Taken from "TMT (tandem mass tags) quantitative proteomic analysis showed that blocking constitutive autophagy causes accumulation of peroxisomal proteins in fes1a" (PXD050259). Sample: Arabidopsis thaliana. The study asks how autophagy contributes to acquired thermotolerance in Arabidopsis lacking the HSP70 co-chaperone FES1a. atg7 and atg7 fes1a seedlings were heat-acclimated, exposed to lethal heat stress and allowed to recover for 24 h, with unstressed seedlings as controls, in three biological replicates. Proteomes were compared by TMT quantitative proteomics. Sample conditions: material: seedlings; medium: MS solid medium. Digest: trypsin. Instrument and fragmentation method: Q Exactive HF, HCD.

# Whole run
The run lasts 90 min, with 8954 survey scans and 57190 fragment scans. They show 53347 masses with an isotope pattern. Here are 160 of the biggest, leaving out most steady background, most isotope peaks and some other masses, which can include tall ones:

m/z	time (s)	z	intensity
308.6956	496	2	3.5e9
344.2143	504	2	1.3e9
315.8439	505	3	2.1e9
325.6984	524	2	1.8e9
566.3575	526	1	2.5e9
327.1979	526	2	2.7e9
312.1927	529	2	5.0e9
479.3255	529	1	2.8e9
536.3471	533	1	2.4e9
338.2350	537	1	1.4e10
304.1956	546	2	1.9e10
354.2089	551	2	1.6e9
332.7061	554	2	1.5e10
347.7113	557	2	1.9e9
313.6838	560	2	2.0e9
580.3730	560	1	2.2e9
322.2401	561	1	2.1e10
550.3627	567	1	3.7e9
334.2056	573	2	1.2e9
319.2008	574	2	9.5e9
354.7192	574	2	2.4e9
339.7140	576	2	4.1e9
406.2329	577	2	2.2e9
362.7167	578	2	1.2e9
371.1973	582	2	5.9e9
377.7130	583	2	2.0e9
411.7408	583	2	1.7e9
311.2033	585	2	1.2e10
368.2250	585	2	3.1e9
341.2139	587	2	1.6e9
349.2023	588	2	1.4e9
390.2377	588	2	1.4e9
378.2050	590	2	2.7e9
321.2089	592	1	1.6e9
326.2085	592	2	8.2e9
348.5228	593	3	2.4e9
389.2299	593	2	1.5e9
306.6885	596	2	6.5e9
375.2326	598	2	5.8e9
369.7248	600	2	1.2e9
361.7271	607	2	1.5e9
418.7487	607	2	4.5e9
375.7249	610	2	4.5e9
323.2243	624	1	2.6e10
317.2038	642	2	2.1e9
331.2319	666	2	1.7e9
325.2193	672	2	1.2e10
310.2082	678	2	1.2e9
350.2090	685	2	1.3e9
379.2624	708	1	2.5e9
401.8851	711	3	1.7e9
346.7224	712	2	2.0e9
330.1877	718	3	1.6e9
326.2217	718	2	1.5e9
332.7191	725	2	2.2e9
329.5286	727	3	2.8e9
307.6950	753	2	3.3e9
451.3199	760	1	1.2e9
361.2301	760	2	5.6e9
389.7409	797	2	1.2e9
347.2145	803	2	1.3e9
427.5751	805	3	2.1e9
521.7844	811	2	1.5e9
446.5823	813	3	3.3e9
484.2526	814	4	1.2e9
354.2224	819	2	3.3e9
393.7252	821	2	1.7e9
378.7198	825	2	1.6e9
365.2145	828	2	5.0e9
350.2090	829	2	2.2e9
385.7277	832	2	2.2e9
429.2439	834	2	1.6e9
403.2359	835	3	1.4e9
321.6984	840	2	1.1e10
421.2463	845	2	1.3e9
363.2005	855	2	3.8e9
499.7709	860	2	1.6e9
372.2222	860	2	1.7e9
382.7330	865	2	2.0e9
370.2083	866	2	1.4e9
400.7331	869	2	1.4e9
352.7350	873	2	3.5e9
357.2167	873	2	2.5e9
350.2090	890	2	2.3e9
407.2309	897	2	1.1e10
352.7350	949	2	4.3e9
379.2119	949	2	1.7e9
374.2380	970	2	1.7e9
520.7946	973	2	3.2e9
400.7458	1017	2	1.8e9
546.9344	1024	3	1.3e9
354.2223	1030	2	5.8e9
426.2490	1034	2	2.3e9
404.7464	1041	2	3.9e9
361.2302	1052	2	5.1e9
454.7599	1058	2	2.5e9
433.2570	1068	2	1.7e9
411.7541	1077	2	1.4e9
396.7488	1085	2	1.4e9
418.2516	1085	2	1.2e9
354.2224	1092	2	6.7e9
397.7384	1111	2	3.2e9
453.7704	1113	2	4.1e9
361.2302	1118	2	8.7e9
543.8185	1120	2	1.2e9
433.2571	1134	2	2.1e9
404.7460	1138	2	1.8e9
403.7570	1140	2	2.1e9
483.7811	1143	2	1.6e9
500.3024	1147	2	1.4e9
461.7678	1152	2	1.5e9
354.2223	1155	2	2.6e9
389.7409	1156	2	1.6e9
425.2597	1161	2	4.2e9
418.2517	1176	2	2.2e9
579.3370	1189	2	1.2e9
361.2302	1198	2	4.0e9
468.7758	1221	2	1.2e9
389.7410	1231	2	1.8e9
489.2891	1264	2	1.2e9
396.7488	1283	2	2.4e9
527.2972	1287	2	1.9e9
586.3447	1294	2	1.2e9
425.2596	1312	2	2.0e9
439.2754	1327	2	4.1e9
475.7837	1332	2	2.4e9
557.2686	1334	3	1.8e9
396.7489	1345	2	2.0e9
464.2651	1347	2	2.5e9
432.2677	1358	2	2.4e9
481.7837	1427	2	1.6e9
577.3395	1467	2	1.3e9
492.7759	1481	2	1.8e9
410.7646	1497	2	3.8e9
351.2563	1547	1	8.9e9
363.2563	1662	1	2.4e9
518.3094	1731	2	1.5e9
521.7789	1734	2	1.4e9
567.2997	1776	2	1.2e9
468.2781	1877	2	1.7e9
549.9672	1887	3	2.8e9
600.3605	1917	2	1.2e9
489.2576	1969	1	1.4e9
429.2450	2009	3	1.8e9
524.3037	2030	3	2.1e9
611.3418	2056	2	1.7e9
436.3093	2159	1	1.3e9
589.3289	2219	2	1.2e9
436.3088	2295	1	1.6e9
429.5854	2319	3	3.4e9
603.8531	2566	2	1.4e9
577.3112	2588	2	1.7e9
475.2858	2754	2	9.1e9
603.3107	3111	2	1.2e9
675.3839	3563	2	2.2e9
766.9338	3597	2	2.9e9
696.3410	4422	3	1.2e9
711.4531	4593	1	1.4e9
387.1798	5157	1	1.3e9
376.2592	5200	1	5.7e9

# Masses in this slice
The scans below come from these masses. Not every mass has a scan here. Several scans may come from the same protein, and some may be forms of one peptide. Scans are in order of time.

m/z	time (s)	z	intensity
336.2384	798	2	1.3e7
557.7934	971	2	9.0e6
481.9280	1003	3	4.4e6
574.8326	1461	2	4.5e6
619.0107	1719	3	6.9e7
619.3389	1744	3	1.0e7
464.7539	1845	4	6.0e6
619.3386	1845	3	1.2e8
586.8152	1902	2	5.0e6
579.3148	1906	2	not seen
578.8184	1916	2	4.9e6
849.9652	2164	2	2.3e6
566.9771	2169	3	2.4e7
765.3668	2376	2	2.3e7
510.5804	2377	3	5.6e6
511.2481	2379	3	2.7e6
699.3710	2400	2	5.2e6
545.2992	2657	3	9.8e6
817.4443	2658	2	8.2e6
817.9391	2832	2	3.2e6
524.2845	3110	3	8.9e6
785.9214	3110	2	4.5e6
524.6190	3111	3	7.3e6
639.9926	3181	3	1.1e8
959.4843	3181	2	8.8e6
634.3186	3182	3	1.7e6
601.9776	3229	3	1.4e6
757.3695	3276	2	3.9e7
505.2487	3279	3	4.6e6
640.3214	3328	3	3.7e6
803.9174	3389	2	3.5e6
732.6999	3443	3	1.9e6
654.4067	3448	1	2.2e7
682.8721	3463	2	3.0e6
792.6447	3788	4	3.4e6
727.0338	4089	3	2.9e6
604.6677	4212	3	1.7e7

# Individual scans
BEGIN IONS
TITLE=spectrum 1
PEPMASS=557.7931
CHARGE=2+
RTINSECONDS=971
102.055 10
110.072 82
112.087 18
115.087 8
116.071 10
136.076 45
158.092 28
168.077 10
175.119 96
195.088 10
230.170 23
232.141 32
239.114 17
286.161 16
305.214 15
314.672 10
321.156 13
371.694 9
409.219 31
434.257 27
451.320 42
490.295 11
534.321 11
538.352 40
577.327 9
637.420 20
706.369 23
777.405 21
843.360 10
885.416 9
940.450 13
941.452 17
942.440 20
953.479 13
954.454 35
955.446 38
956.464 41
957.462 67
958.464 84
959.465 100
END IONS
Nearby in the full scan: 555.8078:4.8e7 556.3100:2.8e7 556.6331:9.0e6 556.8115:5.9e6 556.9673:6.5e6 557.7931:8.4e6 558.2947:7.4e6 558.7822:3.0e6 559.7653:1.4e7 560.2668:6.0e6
Putative peptide: [+304.2071]-GQSEAYR
Est. probability: 99%
Runners-up: none close
Source protein: Exocyst complex component SEC8 (SEC8, Q93YU5)
Ions assigned:
102.055 → E immonium
112.087 → R-NH3 immonium
136.076 → Y immonium
158.092 → y(1)-NH3
175.119 → y(1)
305.214 → tag ion
321.156 → y(2)-NH3
409.219 → y(3)
490.295 → b(2)
577.327 → b(3)
706.369 → b(4)
777.405 → b(5)

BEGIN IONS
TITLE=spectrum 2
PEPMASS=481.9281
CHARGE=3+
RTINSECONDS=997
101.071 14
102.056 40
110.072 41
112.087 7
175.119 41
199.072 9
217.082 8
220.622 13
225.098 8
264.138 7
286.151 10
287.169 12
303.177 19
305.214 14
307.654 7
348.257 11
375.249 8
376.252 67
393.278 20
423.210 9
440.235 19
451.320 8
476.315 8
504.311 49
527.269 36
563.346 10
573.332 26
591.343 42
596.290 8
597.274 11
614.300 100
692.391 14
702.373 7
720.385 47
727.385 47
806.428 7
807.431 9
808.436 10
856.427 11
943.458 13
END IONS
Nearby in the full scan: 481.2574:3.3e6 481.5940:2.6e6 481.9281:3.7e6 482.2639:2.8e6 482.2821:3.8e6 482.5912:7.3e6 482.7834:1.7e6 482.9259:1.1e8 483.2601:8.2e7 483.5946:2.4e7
Putative peptide: no reliable match

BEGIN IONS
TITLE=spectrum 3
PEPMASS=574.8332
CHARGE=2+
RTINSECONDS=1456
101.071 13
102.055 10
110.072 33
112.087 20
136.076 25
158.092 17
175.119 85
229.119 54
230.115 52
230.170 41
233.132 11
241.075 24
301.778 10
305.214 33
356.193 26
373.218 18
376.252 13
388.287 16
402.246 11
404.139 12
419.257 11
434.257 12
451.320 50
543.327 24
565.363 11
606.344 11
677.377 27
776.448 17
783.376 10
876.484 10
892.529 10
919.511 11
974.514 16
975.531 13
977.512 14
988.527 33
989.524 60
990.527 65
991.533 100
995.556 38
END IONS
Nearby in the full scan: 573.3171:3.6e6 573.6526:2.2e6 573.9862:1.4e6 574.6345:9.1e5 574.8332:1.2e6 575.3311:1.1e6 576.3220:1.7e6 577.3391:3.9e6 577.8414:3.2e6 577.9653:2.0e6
Putative peptide: [+304.2071]-ATEAVPTR
Est. probability: 99%
Runners-up: none close
Source protein: Glucose-1-phosphate adenylyltransferase small subunit, chloroplastic (APS1, P55228)
Ions assigned:
102.055 → E immonium
112.087 → R-NH3 immonium
158.092 → y(1)-NH3
175.119 → y(1)
305.214 → tag ion
356.193 → y(3)-NH3
373.218 → y(3)
376.252 → b(1)
543.327 → y(5)
606.344 → b(3)
677.377 → b(4)
776.448 → b(5)

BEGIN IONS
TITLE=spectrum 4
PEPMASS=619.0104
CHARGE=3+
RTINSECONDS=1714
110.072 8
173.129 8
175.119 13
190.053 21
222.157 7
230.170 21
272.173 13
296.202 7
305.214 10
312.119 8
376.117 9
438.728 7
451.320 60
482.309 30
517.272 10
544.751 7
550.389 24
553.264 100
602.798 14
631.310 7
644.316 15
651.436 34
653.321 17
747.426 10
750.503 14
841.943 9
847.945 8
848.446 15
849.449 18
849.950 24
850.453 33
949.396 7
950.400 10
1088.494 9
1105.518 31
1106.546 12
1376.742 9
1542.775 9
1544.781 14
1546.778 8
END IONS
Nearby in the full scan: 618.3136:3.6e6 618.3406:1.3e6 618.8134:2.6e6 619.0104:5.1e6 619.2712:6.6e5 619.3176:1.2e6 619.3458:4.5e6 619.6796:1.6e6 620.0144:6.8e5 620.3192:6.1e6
Putative peptide: [+304.2071]-RDNGENDVTVK[+304.2071]
Est. probability: 99%
Runners-up: none close
Source protein: Probable cinnamyl alcohol dehydrogenase 9 (CAD9, P42734)
Ions assigned:
305.214 → tag ion
438.728 → b(5)^2+
451.320 → y(1)
544.751 → b(7)-NH3^2+
550.389 → y(2)
553.264 → b(7)^2+
602.798 → b(8)^2+
644.316 → b(9)-H2O^2+
651.436 → y(3)
653.321 → b(9)^2+
750.503 → y(4)
1088.494 → b(7)-NH3
1105.518 → b(7)

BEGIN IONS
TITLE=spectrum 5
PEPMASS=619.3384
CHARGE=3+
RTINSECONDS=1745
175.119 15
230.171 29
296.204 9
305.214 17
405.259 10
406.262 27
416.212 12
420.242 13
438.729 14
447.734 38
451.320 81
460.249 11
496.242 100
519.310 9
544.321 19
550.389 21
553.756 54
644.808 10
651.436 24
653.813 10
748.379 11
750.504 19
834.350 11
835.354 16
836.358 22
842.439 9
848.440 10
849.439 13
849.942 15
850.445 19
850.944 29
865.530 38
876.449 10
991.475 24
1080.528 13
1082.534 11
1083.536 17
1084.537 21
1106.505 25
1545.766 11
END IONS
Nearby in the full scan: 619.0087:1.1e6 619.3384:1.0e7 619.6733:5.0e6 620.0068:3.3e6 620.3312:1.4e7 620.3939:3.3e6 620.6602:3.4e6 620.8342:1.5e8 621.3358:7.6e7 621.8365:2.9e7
Relative to scan 4, the neutral mass is about 0.98 Da heavier. Shared peaks include that scan's b(5)^2+, y(1), y(2), y(3) and y(4). Shifted by that mass, divided by the ion's charge: scan 4's b(7) to 1106.505, b(7)^2+ to 553.756, b(9)^2+ to 653.813.
Putative peptide: [+304.2071]-RDNGEN[+0.9840]DVTVK[+304.2071]
Est. probability: 98%
Runners-up: none close
Source protein: Probable cinnamyl alcohol dehydrogenase 9 (CAD9, P42734)
Ions assigned:
305.214 → tag ion
438.729 → b(5)^2+
451.320 → y(1)
496.242 → b(6)^2+
550.389 → y(2)
553.756 → b(7)^2+
644.808 → b(9)-H2O^2+
651.436 → y(3)
653.813 → b(9)^2+
750.504 → y(4)
865.530 → y(5)
876.449 → b(5)
991.475 → b(6)
1106.505 → b(7)

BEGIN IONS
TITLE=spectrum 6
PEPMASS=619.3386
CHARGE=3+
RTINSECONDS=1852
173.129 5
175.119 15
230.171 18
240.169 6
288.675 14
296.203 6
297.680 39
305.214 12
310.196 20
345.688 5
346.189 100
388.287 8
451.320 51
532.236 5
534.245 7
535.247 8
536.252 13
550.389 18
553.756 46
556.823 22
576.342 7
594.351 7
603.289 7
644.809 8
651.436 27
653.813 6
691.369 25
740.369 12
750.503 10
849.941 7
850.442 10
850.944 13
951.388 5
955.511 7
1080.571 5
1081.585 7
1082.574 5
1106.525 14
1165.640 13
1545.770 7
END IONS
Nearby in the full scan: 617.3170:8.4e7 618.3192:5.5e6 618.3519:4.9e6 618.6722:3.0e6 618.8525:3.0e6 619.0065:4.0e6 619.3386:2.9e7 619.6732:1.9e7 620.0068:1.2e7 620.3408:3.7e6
Same precursor as scan 5, but 2 min later. A modification may sit on another residue here, which would move the fragments between the two sites. Shared peaks include that scan's b(7)^2+, b(9)^2+, y(1), y(2), y(3) and y(4).
Putative peptide: [+304.2071]-RDN[+0.9840]GENDVTVK[+304.2071]
Est. probability: 99%
Runners-up: none close
Source protein: Probable cinnamyl alcohol dehydrogenase 9 (CAD9, P42734)
Ions assigned:
288.675 → b(2)^2+
305.214 → tag ion
346.189 → b(3)^2+
451.320 → y(1)
550.389 → y(2)
553.756 → b(7)^2+
576.342 → b(2)
603.289 → b(8)^2+
644.809 → b(9)-H2O^2+
651.436 → y(3)
653.813 → b(9)^2+
691.369 → b(3)
750.503 → y(4)
1165.640 → y(8)

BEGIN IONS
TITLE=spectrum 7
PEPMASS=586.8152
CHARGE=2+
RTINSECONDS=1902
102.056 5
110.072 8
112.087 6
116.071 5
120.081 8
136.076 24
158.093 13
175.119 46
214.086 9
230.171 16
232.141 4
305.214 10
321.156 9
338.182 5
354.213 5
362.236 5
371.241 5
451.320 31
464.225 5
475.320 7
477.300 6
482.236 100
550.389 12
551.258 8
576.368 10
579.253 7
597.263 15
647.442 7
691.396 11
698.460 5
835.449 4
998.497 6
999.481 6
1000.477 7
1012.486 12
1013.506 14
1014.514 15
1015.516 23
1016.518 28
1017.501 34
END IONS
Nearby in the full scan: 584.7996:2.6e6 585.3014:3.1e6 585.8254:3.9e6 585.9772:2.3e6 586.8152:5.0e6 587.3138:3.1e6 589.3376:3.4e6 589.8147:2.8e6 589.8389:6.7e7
Putative peptide: [+304.2071]-GLTN[+0.9840]GSYR
Est. probability: 99%
Runners-up: none close
Source protein: Exocyst complex component SEC8 (SEC8, Q93YU5)
Ions assigned:
112.087 → R-NH3 immonium
136.076 → Y immonium
158.093 → y(1)-NH3
175.119 → y(1)
305.214 → tag ion
321.156 → y(2)-NH3
338.182 → y(2)
362.236 → b(1)
464.225 → y(4)-H2O
475.320 → b(2)
482.236 → y(4)
576.368 → b(3)
579.253 → y(5)-H2O
597.263 → y(5)
691.396 → b(4)
835.449 → b(6)

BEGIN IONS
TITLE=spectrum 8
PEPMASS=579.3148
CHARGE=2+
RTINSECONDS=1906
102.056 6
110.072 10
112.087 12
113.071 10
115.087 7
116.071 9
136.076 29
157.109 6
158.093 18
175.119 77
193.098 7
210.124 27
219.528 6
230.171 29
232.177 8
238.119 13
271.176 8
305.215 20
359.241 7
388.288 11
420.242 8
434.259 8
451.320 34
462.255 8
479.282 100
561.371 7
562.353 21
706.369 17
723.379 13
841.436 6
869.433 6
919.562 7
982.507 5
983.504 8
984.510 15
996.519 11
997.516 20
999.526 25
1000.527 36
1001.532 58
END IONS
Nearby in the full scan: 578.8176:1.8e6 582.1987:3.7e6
Putative peptide: [+304.2071]-ETNGYLR picked at isotope +1
Est. probability: 85%
Runners-up: none close
Source protein: Flavin-containing monooxygenase FMO GS-OX3 (FMOGS-OX3, Q9SXE1) (or a close relative)
Ions assigned:
102.056 → E immonium
112.087 → R-NH3 immonium
136.076 → Y immonium
157.109 → y(1)-H2O
158.093 → y(1)-NH3
175.119 → y(1)
271.176 → y(2)-NH3
305.215 → tag ion
434.259 → b(1)
706.369 → b(4)
723.379 → y(6)
841.436 → a(5)
869.433 → b(5)

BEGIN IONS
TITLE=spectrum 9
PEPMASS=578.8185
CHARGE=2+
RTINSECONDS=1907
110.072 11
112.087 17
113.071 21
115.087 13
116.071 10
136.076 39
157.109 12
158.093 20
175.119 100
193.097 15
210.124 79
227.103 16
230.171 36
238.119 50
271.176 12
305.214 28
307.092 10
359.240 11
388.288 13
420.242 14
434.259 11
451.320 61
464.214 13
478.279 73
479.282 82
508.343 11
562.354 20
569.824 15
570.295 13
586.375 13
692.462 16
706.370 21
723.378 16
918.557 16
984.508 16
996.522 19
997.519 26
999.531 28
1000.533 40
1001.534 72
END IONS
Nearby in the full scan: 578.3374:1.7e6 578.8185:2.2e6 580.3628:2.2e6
Putative peptide: [+304.2071]-ETNGYLR
Est. probability: 90%
Runners-up: none close
Source protein: Flavin-containing monooxygenase FMO GS-OX3 (FMOGS-OX3, Q9SXE1) (or a close relative)
Ions assigned:
112.087 → R-NH3 immonium
136.076 → Y immonium
157.109 → y(1)-H2O
158.093 → y(1)-NH3
175.119 → y(1)
271.176 → y(2)-NH3
305.214 → tag ion
434.259 → b(1)
569.824 → prec-H2O^2+
570.295 → prec-NH3^2+
706.370 → b(4)
723.378 → y(6)

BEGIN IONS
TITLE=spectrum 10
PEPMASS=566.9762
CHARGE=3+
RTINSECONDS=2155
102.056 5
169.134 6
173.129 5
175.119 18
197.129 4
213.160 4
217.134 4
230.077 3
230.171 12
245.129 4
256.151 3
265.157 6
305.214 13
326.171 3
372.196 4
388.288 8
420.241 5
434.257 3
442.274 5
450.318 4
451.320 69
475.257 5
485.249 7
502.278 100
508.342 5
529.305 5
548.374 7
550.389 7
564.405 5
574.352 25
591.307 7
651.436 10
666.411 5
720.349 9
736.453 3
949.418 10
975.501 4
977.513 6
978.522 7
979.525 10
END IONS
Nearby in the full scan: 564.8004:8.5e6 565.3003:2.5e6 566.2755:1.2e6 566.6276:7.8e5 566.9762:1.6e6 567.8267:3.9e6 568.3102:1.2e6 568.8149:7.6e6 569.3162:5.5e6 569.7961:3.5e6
Compared with scan 4, the neutral mass is about 156.10 Da lighter. The peaks in common include scan 4's y(1), y(2) and y(3). Shifted by that mass: that scan's b(7) to 949.418 (b(6) here).
Putative peptide: [+304.2071]-DNGENDVTVK[+304.2071]
Est. probability: 99%
Runners-up: none close
Source protein: Probable cinnamyl alcohol dehydrogenase 9 (CAD9, P42734)
Ions assigned:
102.056 → E immonium
305.214 → tag ion
420.241 → b(1)
451.320 → y(1)
550.389 → y(2)
591.307 → b(3)
651.436 → y(3)
720.349 → b(4)
949.418 → b(6)

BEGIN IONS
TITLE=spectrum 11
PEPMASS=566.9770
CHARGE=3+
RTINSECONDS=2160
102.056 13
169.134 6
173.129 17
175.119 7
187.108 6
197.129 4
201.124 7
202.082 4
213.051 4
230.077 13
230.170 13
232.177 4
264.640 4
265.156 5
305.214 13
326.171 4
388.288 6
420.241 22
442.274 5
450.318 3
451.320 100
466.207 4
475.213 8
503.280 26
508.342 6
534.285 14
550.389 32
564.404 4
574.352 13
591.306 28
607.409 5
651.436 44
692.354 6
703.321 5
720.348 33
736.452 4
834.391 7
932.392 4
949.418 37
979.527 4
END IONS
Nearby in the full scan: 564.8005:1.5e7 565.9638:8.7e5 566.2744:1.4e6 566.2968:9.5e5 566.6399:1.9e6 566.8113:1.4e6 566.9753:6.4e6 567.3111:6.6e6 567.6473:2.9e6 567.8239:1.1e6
The same precursor as scan 10 and at about the same time. The peaks in common include that scan's b(1), b(3), b(4), b(6), y(1), y(2) and y(3).
Putative peptide: [+304.2071]-DNGENDVTVK[+304.2071]
Est. probability: 99%
Runners-up: none close
Source protein: Probable cinnamyl alcohol dehydrogenase 9 (CAD9, P42734)
Ions assigned:
102.056 → E immonium
173.129 → internal VT-CO
201.124 → internal VT
202.082 → internal ND-CO
230.077 → internal ND
305.214 → tag ion
420.241 → b(1)
451.320 → y(1)
534.285 → b(2)
550.389 → y(2)
591.306 → b(3)
651.436 → y(3)
692.354 → a(4)
703.321 → b(4)-NH3
720.348 → b(4)
834.391 → b(5)
932.392 → b(6)-NH3
949.418 → b(6)

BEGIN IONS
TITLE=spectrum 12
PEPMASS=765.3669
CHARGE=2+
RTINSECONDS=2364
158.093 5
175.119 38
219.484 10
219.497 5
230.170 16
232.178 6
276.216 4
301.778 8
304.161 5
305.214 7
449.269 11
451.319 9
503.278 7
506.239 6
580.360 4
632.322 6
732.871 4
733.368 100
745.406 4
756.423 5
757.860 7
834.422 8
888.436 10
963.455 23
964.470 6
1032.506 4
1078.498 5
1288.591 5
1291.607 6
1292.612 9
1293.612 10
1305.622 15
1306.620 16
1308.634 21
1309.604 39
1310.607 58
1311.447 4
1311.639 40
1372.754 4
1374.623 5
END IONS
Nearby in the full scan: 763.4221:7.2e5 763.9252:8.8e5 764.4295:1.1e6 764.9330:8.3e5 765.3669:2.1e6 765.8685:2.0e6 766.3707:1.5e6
Putative peptide: [+304.2071]-M[+15.9949]DEINTAMER
Est. probability: 99%
Runners-up: none close
Source protein: Probable cinnamyl alcohol dehydrogenase 9 (CAD9, P42734)
Ions assigned:
158.093 → y(1)-NH3
175.119 → y(1)
304.161 → y(2)
305.214 → tag ion
503.278 → b(2)-CH4SO
506.239 → y(4)
632.322 → b(3)-CH4SO
733.368 → prec-CH4SO^2+
745.406 → b(4)-CH4SO
834.422 → y(7)
963.455 → y(8)
1078.498 → y(9)

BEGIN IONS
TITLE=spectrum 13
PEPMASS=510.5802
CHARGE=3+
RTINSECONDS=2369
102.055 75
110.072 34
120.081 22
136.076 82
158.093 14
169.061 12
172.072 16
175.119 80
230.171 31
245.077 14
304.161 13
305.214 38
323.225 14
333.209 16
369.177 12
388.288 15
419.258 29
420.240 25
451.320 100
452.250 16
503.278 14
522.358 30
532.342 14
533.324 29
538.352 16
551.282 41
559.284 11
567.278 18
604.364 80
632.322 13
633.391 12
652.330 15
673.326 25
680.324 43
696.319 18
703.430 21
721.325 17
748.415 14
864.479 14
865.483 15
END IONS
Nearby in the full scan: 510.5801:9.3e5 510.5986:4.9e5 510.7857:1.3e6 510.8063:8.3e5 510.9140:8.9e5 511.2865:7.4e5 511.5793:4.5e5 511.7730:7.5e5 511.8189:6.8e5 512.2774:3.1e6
Putative peptide: [+304.2071]-M[+15.9949]DEINTAMER
Est. probability: 95%
Runners-up: none close
Source protein: Probable cinnamyl alcohol dehydrogenase 9 (CAD9, P42734)
Ions assigned:
102.055 → E immonium
158.093 → y(1)-NH3
175.119 → y(1)
304.161 → y(2)
305.214 → tag ion
452.250 → b(1)
503.278 → b(2)-CH4SO
567.278 → b(2)
632.322 → b(3)-CH4SO
696.319 → b(3)
721.325 → y(6)

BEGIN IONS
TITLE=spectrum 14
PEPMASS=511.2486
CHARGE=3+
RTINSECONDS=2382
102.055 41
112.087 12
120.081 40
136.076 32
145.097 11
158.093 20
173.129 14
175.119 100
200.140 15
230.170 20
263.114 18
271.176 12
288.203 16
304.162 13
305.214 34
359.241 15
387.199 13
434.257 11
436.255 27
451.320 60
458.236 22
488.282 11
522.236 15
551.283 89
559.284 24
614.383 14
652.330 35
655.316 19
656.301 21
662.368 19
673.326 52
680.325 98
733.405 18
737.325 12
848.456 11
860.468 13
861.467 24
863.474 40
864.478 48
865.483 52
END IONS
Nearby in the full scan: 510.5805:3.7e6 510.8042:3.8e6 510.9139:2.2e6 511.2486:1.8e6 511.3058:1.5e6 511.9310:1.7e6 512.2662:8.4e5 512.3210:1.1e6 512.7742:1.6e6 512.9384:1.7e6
Putative peptide: [+304.2071]-MDEINTAM[+15.9949]ER picked at isotope +2
Est. probability: 99%
Runners-up: none close
Source protein: Probable cinnamyl alcohol dehydrogenase 9 (CAD9, P42734)
Ions assigned:
102.055 → E immonium
112.087 → R-NH3 immonium
158.093 → y(1)-NH3
175.119 → y(1)
304.162 → y(2)
305.214 → tag ion
387.199 → y(3)-CH4SO
436.255 → b(1)
458.236 → y(4)-CH4SO
522.236 → y(4)
551.283 → b(2)
559.284 → y(5)-CH4SO
652.330 → a(3)
673.326 → y(6)-CH4SO
680.325 → b(3)
737.325 → y(6)

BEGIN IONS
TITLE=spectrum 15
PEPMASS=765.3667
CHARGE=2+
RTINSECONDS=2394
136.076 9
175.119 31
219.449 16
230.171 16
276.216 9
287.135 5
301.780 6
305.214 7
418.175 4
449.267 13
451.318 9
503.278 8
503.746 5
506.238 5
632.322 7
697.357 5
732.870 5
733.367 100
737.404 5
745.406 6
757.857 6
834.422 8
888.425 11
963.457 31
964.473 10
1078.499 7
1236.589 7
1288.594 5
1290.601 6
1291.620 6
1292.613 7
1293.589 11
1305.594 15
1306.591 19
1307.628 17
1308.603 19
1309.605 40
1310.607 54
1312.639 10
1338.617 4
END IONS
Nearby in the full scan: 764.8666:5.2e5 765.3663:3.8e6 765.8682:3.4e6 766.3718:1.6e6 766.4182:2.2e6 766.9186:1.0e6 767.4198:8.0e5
The same precursor as scan 12. The peaks in common include that scan's y(1), y(4), y(7), y(8) and y(9).
Putative peptide: [+304.2071]-M[+15.9949]DEINTAMER
Est. probability: 99%
Runners-up: none close
Source protein: Probable cinnamyl alcohol dehydrogenase 9 (CAD9, P42734)
Ions assigned:
175.119 → y(1)
287.135 → y(2)-NH3
305.214 → tag ion
418.175 → y(3)-NH3
503.278 → b(2)-CH4SO
506.238 → y(4)
632.322 → b(3)-CH4SO
733.367 → prec-CH4SO^2+
745.406 → b(4)-CH4SO
834.422 → y(7)
963.457 → y(8)
1078.499 → y(9)
1291.620 → b(9)-CH4SO
1292.613 → b(9)-CH4SO 13C

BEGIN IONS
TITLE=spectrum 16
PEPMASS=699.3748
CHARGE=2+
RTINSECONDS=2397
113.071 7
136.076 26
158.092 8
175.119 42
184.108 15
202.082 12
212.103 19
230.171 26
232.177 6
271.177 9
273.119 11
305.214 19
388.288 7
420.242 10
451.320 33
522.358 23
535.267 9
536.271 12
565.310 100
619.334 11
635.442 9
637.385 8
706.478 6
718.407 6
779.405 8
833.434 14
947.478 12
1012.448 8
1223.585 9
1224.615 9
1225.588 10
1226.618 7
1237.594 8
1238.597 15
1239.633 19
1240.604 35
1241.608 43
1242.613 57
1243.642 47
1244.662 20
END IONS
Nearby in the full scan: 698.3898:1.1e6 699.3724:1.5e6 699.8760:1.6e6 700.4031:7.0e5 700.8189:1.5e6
Putative peptide: [+304.2071]-GQEVDGGYLR
Est. probability: 90%
Runners-up: none close
Source protein: Flavin-containing monooxygenase FMO GS-OX3 (FMOGS-OX3, Q9SXE1)
Ions assigned:
136.076 → Y immonium
158.092 → y(1)-NH3
175.119 → y(1)
271.177 → y(2)-NH3
305.214 → tag ion
565.310 → y(5)
619.334 → b(3)
718.407 → b(4)
779.405 → y(7)
833.434 → b(5)
947.478 → b(7)

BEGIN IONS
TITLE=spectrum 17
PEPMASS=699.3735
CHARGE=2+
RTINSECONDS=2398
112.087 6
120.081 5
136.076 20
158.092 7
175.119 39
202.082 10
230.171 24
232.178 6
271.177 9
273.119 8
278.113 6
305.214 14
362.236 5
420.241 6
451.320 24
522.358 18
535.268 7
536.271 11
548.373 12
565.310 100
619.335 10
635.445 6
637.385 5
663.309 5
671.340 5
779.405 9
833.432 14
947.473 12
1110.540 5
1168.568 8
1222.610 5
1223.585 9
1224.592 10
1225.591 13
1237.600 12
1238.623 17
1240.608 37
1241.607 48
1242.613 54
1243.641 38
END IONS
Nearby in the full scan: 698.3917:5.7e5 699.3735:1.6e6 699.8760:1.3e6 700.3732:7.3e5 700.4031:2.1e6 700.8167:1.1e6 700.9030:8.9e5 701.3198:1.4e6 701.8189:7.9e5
The same precursor as scan 16 and at about the same time. The peaks in common include scan 16's b(3), b(5), b(7), y(1), y(5) and y(7).
Putative peptide: [+304.2071]-GQEVDGGYLR
Est. probability: 99%
Runners-up: none close
Source protein: Flavin-containing monooxygenase FMO GS-OX3 (FMOGS-OX3, Q9SXE1)
Ions assigned:
112.087 → R-NH3 immonium
136.076 → Y immonium
158.092 → y(1)-NH3
175.119 → y(1)
271.177 → y(2)-NH3
278.113 → internal GGY
305.214 → tag ion
362.236 → b(1)
565.310 → y(5)
619.335 → b(3)
663.309 → y(6)-NH3
779.405 → y(7)
833.432 → b(5)
947.473 → b(7)
1110.540 → b(8)

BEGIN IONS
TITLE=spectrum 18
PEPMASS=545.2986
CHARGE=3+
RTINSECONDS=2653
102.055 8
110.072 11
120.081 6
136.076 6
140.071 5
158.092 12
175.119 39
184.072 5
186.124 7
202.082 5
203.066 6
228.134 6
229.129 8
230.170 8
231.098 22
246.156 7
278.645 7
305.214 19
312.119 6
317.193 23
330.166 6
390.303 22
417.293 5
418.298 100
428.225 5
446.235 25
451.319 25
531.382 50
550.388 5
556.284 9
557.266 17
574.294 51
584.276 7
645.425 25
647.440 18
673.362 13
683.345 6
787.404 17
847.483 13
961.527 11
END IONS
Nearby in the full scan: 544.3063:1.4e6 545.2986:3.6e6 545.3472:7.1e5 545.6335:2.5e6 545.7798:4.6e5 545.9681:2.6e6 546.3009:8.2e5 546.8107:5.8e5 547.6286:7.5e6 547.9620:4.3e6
Putative peptide: [+304.2071]-IINSDNVQEAAR
Est. probability: 99%
Runners-up: none close
Source protein: Glucose-1-phosphate adenylyltransferase small subunit, chloroplastic (APS1, P55228)
Ions assigned:
102.055 → E immonium
158.092 → y(1)-NH3
175.119 → y(1)
184.072 → internal NS-H2O
202.082 → internal NS
203.066 → internal SD
228.134 → internal IN
229.129 → y(2)-NH3
246.156 → y(2)
278.645 → y(5)-H2O^2+
305.214 → tag ion
317.193 → y(3)
390.303 → a(1)
418.298 → b(1)
428.225 → y(4)-H2O
446.235 → y(4)
531.382 → b(2)
556.284 → y(5)-H2O
557.266 → y(5)-NH3
574.294 → y(5)
645.425 → b(3)
673.362 → y(6)
787.404 → y(7)
847.483 → b(5)
961.527 → b(6)

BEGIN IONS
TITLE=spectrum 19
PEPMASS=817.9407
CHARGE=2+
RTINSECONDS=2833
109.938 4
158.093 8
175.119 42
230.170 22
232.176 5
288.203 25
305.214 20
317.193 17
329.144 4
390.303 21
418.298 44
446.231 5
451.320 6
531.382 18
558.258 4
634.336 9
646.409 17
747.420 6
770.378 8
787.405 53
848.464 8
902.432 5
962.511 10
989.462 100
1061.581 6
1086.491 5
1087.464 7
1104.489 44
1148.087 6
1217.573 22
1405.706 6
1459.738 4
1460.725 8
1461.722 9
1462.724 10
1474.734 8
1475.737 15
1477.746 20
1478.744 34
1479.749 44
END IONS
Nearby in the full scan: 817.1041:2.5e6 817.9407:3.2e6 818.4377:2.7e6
Against scan 18, the neutral mass is about 0.99 Da heavier. Shared peaks include scan 18's b(1), b(2), y(1), y(3), y(4) and y(7). Shifted by that mass: scan 18's b(3) to 646.409, b(5) to 848.464, b(6) to 962.511.
Putative peptide: [+304.2071]-IIN[+0.9840]SDNVQEAAR
Est. probability: 99%
Runners-up: none close
Source protein: Glucose-1-phosphate adenylyltransferase small subunit, chloroplastic (APS1, P55228)
Ions assigned:
158.093 → y(1)-NH3
175.119 → y(1)
305.214 → tag ion
317.193 → y(3)
329.144 → internal DNV
390.303 → a(1)
418.298 → b(1)
446.231 → y(4)
531.382 → b(2)
646.409 → b(3)
770.378 → y(7)-NH3
787.405 → y(7)
848.464 → b(5)
902.432 → y(8)
962.511 → b(6)
989.462 → y(9)
1061.581 → b(7)
1087.464 → y(10)-NH3
1104.489 → y(10)
1217.573 → y(11)

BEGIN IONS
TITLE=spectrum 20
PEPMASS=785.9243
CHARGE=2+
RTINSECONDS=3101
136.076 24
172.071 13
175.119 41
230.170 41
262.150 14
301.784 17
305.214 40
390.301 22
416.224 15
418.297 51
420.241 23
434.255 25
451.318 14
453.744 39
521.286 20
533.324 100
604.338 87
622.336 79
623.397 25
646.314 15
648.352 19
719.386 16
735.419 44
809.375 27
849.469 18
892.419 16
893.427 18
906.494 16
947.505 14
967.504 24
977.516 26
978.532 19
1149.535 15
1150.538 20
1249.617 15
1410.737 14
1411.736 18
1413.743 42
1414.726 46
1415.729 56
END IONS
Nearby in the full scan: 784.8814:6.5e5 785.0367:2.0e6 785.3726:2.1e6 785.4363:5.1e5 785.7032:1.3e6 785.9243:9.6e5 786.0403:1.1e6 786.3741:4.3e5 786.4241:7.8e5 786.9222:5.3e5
Putative peptide: [+304.2071]-EIAAYDIQTSR
Est. probability: 90%
Runners-up: none close
Source protein: OVARIAN TUMOR DOMAIN-containing deubiquitinating enzyme 2 (OTU2, Q9LPT6)
Ions assigned:
136.076 → Y immonium
175.119 → y(1)
262.150 → y(2)
305.214 → tag ion
434.255 → b(1)
604.338 → y(5)
967.504 → b(6)

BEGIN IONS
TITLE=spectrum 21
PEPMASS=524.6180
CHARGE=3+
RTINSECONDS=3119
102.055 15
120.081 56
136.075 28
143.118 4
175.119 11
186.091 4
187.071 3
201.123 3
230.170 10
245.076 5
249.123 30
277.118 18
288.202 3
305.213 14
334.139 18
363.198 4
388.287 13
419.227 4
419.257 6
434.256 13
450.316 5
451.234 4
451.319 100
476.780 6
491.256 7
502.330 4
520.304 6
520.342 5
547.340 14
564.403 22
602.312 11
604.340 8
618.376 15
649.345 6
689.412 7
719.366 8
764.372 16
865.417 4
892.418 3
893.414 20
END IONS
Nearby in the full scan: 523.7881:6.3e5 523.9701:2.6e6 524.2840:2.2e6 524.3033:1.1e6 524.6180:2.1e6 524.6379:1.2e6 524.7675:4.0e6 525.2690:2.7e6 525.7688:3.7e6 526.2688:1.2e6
Putative peptide: [+304.2071]-EIAAYDIQTSR picked at isotope +1
Est. probability: 99%
Runners-up: none close
Source protein: OVARIAN TUMOR DOMAIN-containing deubiquitinating enzyme 2 (OTU2, Q9LPT6)
Ions assigned:
102.055 → E immonium
136.075 → Y immonium
175.119 → y(1)
305.213 → tag ion
363.198 → y(3)
419.227 → internal IAAY
434.256 → b(1)
491.256 → y(4)
547.340 → b(2)
604.340 → y(5)
618.376 → b(3)
689.412 → b(4)
719.366 → y(6)

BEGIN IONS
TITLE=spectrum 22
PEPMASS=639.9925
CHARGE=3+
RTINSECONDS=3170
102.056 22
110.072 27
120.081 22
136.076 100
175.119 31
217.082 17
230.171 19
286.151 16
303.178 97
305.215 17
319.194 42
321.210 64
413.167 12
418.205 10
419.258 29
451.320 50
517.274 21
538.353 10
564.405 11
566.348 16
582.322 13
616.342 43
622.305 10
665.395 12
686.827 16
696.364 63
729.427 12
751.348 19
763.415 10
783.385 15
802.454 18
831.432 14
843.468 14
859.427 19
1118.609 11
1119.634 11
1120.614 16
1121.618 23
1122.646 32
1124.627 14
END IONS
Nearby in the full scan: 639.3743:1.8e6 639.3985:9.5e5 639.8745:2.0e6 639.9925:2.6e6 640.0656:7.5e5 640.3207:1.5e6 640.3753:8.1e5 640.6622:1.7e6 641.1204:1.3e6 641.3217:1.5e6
Putative peptide: [+304.2071]-NYGGYSENIVVDQR
Est. probability: 99%
Runners-up: none close
Source protein: Probable cinnamyl alcohol dehydrogenase 9 (CAD9, P42734)
Ions assigned:
102.056 → E immonium
136.076 → Y immonium
175.119 → y(1)
217.082 → internal SE
286.151 → y(2)-NH3
303.178 → y(2)
305.215 → tag ion
418.205 → y(3)
419.258 → b(1)
517.274 → y(4)
582.322 → b(2)
616.342 → y(5)
696.364 → b(4)
729.427 → y(6)
831.432 → a(5)
843.468 → y(7)
859.427 → b(5)

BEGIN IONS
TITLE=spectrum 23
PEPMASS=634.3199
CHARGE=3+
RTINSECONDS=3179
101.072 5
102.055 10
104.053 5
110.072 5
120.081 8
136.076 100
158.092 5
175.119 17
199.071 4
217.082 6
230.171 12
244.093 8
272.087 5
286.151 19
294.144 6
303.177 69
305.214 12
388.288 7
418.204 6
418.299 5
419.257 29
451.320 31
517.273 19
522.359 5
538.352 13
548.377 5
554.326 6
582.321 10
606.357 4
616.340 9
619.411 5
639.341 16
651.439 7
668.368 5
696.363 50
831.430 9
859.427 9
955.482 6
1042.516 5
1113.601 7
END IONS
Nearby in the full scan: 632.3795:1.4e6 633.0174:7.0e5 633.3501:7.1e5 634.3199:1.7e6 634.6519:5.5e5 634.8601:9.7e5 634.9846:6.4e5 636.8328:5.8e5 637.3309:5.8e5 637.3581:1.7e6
Against scan 22, this peptide measures about 17.02 Da lighter. The peaks in common include scan 22's b(2), b(4), b(5), y(1), y(2), y(3), y(4) and y(5).
Putative peptide: [+304.2071]-NYGGYSEN[-17.0265]IVVDQR
Est. probability: 70%
Runners-up: none close
Source protein: Probable cinnamyl alcohol dehydrogenase 9 (CAD9, P42734), if the peptide is right
Ions assigned:
101.072 → Q immonium
102.055 → E immonium
136.076 → Y immonium
158.092 → y(1)-NH3
175.119 → y(1)
199.071 → internal SE-H2O
217.082 → internal SE
244.093 → internal DQ
286.151 → y(2)-NH3
303.177 → y(2)
305.214 → tag ion
418.204 → y(3)
419.257 → b(1)
517.273 → y(4)
554.326 → a(2)
582.321 → b(2)
616.340 → y(5)
639.341 → b(3)
668.368 → a(4)
696.363 → b(4)
831.430 → a(5)
859.427 → b(5)
955.482 → y(8)
1042.516 → y(9)

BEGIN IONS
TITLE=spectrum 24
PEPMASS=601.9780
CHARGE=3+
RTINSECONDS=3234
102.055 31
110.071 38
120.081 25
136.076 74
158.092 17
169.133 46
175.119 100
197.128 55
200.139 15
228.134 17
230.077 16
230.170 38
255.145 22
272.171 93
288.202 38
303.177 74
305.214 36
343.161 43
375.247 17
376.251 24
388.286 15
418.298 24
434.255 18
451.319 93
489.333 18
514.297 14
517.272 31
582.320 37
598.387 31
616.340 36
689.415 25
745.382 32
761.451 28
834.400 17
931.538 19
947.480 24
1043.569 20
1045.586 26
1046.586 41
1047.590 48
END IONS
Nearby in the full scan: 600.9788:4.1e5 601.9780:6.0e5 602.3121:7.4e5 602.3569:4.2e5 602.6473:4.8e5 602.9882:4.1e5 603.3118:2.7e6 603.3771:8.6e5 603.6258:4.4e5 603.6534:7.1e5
Against scan 22, the neutral mass is about 114.04 Da lighter. The peaks in common include scan 22's y(1), y(2), y(4) and y(5). Moved by the same mass: scan 22's b(4) to 582.320 (b(3) here), b(5) to 745.382 (b(4) here).
Putative peptide: [+304.2071]-YGGYSENIVVDQR
Est. probability: 99%
Runners-up: none close
Source protein: Probable cinnamyl alcohol dehydrogenase 9 (CAD9, P42734)
Ions assigned:
102.055 → E immonium
136.076 → Y immonium
158.092 → y(1)-NH3
175.119 → y(1)
303.177 → y(2)
305.214 → tag ion
343.161 → internal VDQ
517.272 → y(4)
582.320 → b(3)
616.340 → y(5)
745.382 → b(4)

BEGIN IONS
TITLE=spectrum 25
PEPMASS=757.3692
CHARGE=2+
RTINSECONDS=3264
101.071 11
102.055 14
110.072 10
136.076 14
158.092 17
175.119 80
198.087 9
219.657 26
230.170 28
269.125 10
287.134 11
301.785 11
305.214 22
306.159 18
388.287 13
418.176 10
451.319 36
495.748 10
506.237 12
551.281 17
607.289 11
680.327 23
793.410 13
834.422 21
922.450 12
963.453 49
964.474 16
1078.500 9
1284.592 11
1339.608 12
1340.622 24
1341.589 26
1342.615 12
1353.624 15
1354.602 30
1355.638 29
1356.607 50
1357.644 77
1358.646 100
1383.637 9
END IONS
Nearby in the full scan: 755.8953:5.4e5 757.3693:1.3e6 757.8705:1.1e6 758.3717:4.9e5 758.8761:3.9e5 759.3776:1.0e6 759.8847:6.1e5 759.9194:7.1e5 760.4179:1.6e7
Against scan 13, the neutral mass is about 15.99 Da lighter. The peaks in common include that scan's y(1). Shifted by that mass: that scan's b(2) to 551.281, b(3) to 680.327.
Putative peptide: [+304.2071]-MDEINTAMER
Est. probability: 99%
Runners-up: none close
Source protein: Probable cinnamyl alcohol dehydrogenase 9 (CAD9, P42734)
Ions assigned:
102.055 → E immonium
158.092 → y(1)-NH3
175.119 → y(1)
287.134 → y(2)-NH3
305.214 → tag ion
418.176 → y(3)-NH3
506.237 → y(4)
551.281 → b(2)
607.289 → y(5)
680.327 → b(3)
793.410 → b(4)
834.422 → y(7)
963.453 → y(8)
1078.500 → y(9)
1339.608 → b(9)

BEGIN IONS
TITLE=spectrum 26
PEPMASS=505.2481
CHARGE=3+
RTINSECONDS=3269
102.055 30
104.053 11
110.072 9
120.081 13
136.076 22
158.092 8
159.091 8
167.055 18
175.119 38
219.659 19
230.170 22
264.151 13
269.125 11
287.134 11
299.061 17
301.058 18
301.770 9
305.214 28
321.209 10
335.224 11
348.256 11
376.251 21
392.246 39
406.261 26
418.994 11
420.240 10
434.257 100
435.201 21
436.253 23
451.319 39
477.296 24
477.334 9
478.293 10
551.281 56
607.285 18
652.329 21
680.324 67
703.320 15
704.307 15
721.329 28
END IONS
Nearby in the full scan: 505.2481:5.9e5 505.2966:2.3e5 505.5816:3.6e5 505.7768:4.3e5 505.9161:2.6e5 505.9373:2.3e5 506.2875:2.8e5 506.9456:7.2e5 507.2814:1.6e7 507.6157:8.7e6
The same neutral mass as scan 25, at another charge and at about the same time. The peaks in common include scan 25's b(2), b(3), y(1) and y(5).
Putative peptide: [+304.2071]-MDEINTAMER
Est. probability: 99%
Runners-up: none close
Source protein: Probable cinnamyl alcohol dehydrogenase 9 (CAD9, P42734)
Ions assigned:
102.055 → E immonium
104.053 → M immonium
158.092 → y(1)-NH3
175.119 → y(1)
287.134 → y(2)-NH3
305.214 → tag ion
435.201 → y(3)
436.253 → b(1)
551.281 → b(2)
607.285 → y(5)
652.329 → a(3)
680.324 → b(3)
703.320 → y(6)-H2O
704.307 → y(6)-NH3
721.329 → y(6)

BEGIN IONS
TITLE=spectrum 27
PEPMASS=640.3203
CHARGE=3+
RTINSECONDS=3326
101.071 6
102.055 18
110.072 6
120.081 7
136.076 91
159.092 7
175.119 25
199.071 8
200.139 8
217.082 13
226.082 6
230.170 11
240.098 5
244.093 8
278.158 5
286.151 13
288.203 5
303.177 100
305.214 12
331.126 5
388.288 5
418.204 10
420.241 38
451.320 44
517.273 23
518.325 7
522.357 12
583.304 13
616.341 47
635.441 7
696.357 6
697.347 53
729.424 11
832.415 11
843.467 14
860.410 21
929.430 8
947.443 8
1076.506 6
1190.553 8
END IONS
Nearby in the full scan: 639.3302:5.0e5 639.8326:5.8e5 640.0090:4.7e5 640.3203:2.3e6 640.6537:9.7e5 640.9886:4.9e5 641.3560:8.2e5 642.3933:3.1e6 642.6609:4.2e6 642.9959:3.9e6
Relative to scan 22, this peptide measures about 0.98 Da heavier. Recurring here: that scan's y(1), y(2), y(3), y(4), y(5), y(6) and y(7). Shifted by that mass: scan 22's b(1) to 420.241, b(2) to 583.304, b(4) to 697.347, b(5) to 860.410.
Putative peptide: [+304.2071]-N[+0.9840]YGGYSENIVVDQR
Est. probability: 99%
Runners-up: none close
Source protein: Probable cinnamyl alcohol dehydrogenase 9 (CAD9, P42734)
Ions assigned:
101.071 → Q immonium
102.055 → E immonium
136.076 → Y immonium
175.119 → y(1)
199.071 → internal SE-H2O
217.082 → internal SE
226.082 → internal EN-H2O
244.093 → internal EN
286.151 → y(2)-NH3
303.177 → y(2)
305.214 → tag ion
331.126 → internal SEN
418.204 → y(3)
420.241 → b(1)
517.273 → y(4)
583.304 → b(2)
616.341 → y(5)
697.347 → b(4)
729.424 → y(6)
832.415 → a(5)
843.467 → y(7)
860.410 → b(5)
929.430 → b(6)-H2O
947.443 → b(6)

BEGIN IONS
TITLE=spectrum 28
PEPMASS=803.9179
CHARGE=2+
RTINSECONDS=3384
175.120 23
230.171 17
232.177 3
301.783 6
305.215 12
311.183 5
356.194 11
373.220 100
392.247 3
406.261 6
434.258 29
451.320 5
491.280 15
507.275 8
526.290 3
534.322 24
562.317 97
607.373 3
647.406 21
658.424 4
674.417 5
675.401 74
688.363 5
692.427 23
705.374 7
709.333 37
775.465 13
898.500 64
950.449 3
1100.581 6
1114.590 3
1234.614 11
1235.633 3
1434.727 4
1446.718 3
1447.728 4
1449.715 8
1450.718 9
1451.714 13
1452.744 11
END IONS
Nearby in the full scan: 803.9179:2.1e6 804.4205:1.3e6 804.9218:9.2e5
Putative peptide: [+304.2071]-SDSDPLSLDPTR
Est. probability: 99%
Runners-up: none close
Source protein: Flavin-containing monooxygenase FMO GS-OX3 (FMOGS-OX3, Q9SXE1)
Ions assigned:
175.120 → y(1)
305.215 → tag ion
356.194 → y(3)-NH3
373.220 → y(3)
392.247 → b(1)
507.275 → b(2)
526.290 → internal PLSLD
688.363 → y(6)
709.333 → b(4)
898.500 → y(8)
1234.614 → b(9)

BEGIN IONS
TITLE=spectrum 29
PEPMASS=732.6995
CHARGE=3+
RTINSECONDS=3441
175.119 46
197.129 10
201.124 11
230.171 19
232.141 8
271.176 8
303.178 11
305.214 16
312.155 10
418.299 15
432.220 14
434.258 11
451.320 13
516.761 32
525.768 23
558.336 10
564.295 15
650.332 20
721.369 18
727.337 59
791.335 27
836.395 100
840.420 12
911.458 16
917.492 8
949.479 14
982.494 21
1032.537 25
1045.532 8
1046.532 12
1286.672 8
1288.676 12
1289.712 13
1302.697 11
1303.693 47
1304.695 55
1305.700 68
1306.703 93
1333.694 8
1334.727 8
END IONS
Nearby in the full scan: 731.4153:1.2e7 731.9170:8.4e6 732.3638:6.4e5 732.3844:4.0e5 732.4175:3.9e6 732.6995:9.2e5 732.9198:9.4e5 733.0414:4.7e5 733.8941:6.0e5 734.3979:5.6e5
Putative peptide: [+304.2071]-ETDADITVAALPM[+15.9949]DEQR picked at isotope +1
Est. probability: 99%
Runners-up: none close
Source protein: Glucose-1-phosphate adenylyltransferase small subunit, chloroplastic (APS1, P55228)
Ions assigned:
175.119 → y(1)
303.178 → y(2)
305.214 → tag ion
432.220 → y(3)
434.258 → b(1)
650.332 → b(3)
721.369 → b(4)
727.337 → y(6)-CH4SO
791.335 → y(6)
836.395 → b(5)
840.420 → y(7)-CH4SO
911.458 → y(8)-CH4SO
949.479 → b(6)
982.494 → y(9)-CH4SO

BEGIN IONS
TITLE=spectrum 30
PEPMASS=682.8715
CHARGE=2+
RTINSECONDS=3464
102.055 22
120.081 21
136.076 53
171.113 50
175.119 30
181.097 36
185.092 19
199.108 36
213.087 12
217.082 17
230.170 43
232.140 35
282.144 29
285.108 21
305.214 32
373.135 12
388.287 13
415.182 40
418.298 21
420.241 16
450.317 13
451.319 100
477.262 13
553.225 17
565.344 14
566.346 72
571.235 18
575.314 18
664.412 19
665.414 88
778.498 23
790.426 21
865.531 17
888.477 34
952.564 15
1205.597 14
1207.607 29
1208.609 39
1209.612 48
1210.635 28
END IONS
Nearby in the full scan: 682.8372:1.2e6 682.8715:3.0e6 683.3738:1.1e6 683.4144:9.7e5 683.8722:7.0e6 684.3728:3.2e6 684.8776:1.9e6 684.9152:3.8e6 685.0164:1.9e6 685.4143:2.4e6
Putative peptide: [+304.2071]-GDLAELTEGR
Est. probability: 90%
Runners-up: none close
Source protein: Methyltransferase type 11 domain-containing protein (AXX17_At2g27950, A0A178VRB6)
Ions assigned:
102.055 → E immonium
175.119 → y(1)
232.140 → y(2)
305.214 → tag ion
477.262 → b(2)
575.314 → y(5)
790.426 → b(5)
888.477 → y(8)

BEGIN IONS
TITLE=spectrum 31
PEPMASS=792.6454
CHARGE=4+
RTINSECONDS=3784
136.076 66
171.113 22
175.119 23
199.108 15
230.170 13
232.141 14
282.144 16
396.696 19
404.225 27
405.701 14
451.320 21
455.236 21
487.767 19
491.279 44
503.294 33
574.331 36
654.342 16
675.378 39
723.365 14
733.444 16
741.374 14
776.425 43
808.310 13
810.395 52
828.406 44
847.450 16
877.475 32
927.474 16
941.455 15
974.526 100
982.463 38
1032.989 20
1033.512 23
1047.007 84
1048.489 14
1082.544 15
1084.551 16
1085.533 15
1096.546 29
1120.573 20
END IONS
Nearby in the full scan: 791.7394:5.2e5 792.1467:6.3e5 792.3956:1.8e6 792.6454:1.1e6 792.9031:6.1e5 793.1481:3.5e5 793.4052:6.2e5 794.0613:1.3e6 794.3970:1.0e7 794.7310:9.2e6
Putative peptide: [+304.2071]-GEYSSVASSIYERDDEVPTTTAVAASR picked at isotope +2
Est. probability: 99%
Runners-up: none close
Source protein: Exocyst complex component SEC8 (SEC8, Q93YU5)
Ions assigned:
136.076 → Y immonium
171.113 → internal VA
175.119 → y(1)
199.108 → internal PT
404.225 → y(4)
487.767 → y(10)^2+
491.279 → b(2)
503.294 → y(5)
574.331 → y(6)
654.342 → b(3)
675.378 → y(7)
741.374 → b(4)
776.425 → y(8)
810.395 → b(5)-H2O
828.406 → b(5)
877.475 → y(9)
927.474 → b(6)
974.526 → y(10)
982.463 → b(15)^2+
1085.533 → b(8)

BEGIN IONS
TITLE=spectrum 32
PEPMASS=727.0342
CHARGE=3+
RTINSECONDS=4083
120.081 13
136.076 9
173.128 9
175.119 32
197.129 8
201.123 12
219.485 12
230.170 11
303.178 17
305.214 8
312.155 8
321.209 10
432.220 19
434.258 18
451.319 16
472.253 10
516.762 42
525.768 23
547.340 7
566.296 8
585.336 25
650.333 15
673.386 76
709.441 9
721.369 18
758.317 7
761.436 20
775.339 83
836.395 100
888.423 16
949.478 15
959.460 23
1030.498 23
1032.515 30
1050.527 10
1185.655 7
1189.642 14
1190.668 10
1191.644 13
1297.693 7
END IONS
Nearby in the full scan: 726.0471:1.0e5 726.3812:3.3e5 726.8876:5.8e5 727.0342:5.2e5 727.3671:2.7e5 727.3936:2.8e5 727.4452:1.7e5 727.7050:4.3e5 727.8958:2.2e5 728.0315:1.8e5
Putative peptide: [+304.2071]-ETDADITVAALPMDEQR
Est. probability: 99%
Runners-up: none close
Source protein: Glucose-1-phosphate adenylyltransferase small subunit, chloroplastic (APS1, P55228)
Ions assigned:
173.128 → internal TV-CO
175.119 → y(1)
201.123 → internal TV
303.178 → y(2)
305.214 → tag ion
432.220 → y(3)
434.258 → b(1)
650.333 → b(3)
721.369 → b(4)
758.317 → y(6)-NH3
775.339 → y(6)
836.395 → b(5)
888.423 → y(7)
949.478 → b(6)
959.460 → y(8)
1030.498 → y(9)
1032.515 → b(7)-H2O
1050.527 → b(7)

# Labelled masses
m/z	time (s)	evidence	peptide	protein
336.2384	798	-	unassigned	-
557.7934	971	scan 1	[+304.2071]-GQSEAYR	SEC8
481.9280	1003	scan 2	unassigned	-
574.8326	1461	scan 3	[+304.2071]-ATEAVPTR	APS1
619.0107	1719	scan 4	[+304.2071]-RDNGENDVTVK[+304.2071]	CAD9
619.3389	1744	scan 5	[+304.2071]-RDNGEN[+0.9840]DVTVK[+304.2071]	CAD9
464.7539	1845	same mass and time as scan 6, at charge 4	[+304.2071]-RDN[+0.9840]GENDVTVK[+304.2071]	CAD9
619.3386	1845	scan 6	[+304.2071]-RDN[+0.9840]GENDVTVK[+304.2071]	CAD9
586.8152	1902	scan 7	[+304.2071]-GLTN[+0.9840]GSYR	SEC8
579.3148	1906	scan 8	[+304.2071]-ETNGYLR picked at isotope +1	FMOGS-OX3 (or a close relative)
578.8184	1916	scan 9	[+304.2071]-ETNGYLR	FMOGS-OX3 (or a close relative)
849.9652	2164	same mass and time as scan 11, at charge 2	[+304.2071]-DNGENDVTVK[+304.2071]	CAD9
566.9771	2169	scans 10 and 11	[+304.2071]-DNGENDVTVK[+304.2071]	CAD9
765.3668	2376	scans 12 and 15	[+304.2071]-M[+15.9949]DEINTAMER	CAD9
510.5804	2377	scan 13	[+304.2071]-M[+15.9949]DEINTAMER	CAD9
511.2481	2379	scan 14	[+304.2071]-MDEINTAM[+15.9949]ER picked at isotope +2	CAD9
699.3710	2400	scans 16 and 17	[+304.2071]-GQEVDGGYLR	FMOGS-OX3
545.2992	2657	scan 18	[+304.2071]-IINSDNVQEAAR	APS1
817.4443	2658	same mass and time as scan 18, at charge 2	[+304.2071]-IINSDNVQEAAR	APS1
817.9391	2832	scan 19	[+304.2071]-IIN[+0.9840]SDNVQEAAR	APS1
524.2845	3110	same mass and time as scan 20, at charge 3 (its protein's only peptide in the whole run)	[+304.2071]-EIAAYDIQTSR	OTU2 (rests on one peptide)
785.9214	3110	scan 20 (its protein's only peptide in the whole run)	[+304.2071]-EIAAYDIQTSR	OTU2 (rests on one peptide)
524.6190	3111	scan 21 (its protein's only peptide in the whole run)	[+304.2071]-EIAAYDIQTSR picked at isotope +1	OTU2 (rests on one peptide)
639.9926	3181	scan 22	[+304.2071]-NYGGYSENIVVDQR	CAD9
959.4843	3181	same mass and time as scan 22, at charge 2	[+304.2071]-NYGGYSENIVVDQR	CAD9
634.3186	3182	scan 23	[+304.2071]-NYGGYSEN[-17.0265]IVVDQR (uncertain)	CAD9, if the peptide is right
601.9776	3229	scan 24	[+304.2071]-YGGYSENIVVDQR	CAD9
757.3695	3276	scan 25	[+304.2071]-MDEINTAMER	CAD9
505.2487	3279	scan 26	[+304.2071]-MDEINTAMER	CAD9
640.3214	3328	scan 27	[+304.2071]-N[+0.9840]YGGYSENIVVDQR	CAD9
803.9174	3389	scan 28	[+304.2071]-SDSDPLSLDPTR	FMOGS-OX3
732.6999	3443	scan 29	[+304.2071]-ETDADITVAALPM[+15.9949]DEQR picked at isotope +1	APS1
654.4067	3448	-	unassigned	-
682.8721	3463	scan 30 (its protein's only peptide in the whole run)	[+304.2071]-GDLAELTEGR	Methyltransferase type 11 domain-containing protein (A0A178VRB6) (rests on one peptide)
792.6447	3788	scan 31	[+304.2071]-GEYSSVASSIYERDDEVPTTTAVAASR picked at isotope +2	SEC8
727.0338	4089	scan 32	[+304.2071]-ETDADITVAALPMDEQR	APS1
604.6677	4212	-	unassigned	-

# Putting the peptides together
- Scans 1, 7 and 31: 3 peptides of Exocyst complex component SEC8 (SEC8, Q93YU5). These scans cover residues 212-238, 261-268 and 404-410 of its 1053 residues.
- Scans 3, 18, 19, 29 and 32: 3 peptides of Glucose-1-phosphate adenylyltransferase small subunit, chloroplastic (APS1, P55228). These scans cover residues 24-31, 230-246 and 483-494 of its 520 residues.
- Scans 4, 5, 6, 10, 11, 12, 13, 14, 15, 22, 24, 25, 26 and 27: 5 peptides of Probable cinnamyl alcohol dehydrogenase 9 (CAD9, P42734). These scans cover residues 33-43, 134-147 and 330-339 of its 360 residues. Scan 23 may belong here too.
- Scans 8, 9, 16, 17 and 28: 3 peptides of Flavin-containing monooxygenase FMO GS-OX3 (FMOGS-OX3, Q9SXE1). These scans cover residues 55-66, 295-301 and 410-419 of its 462 residues. 1 of the peptides could also come from a close relative.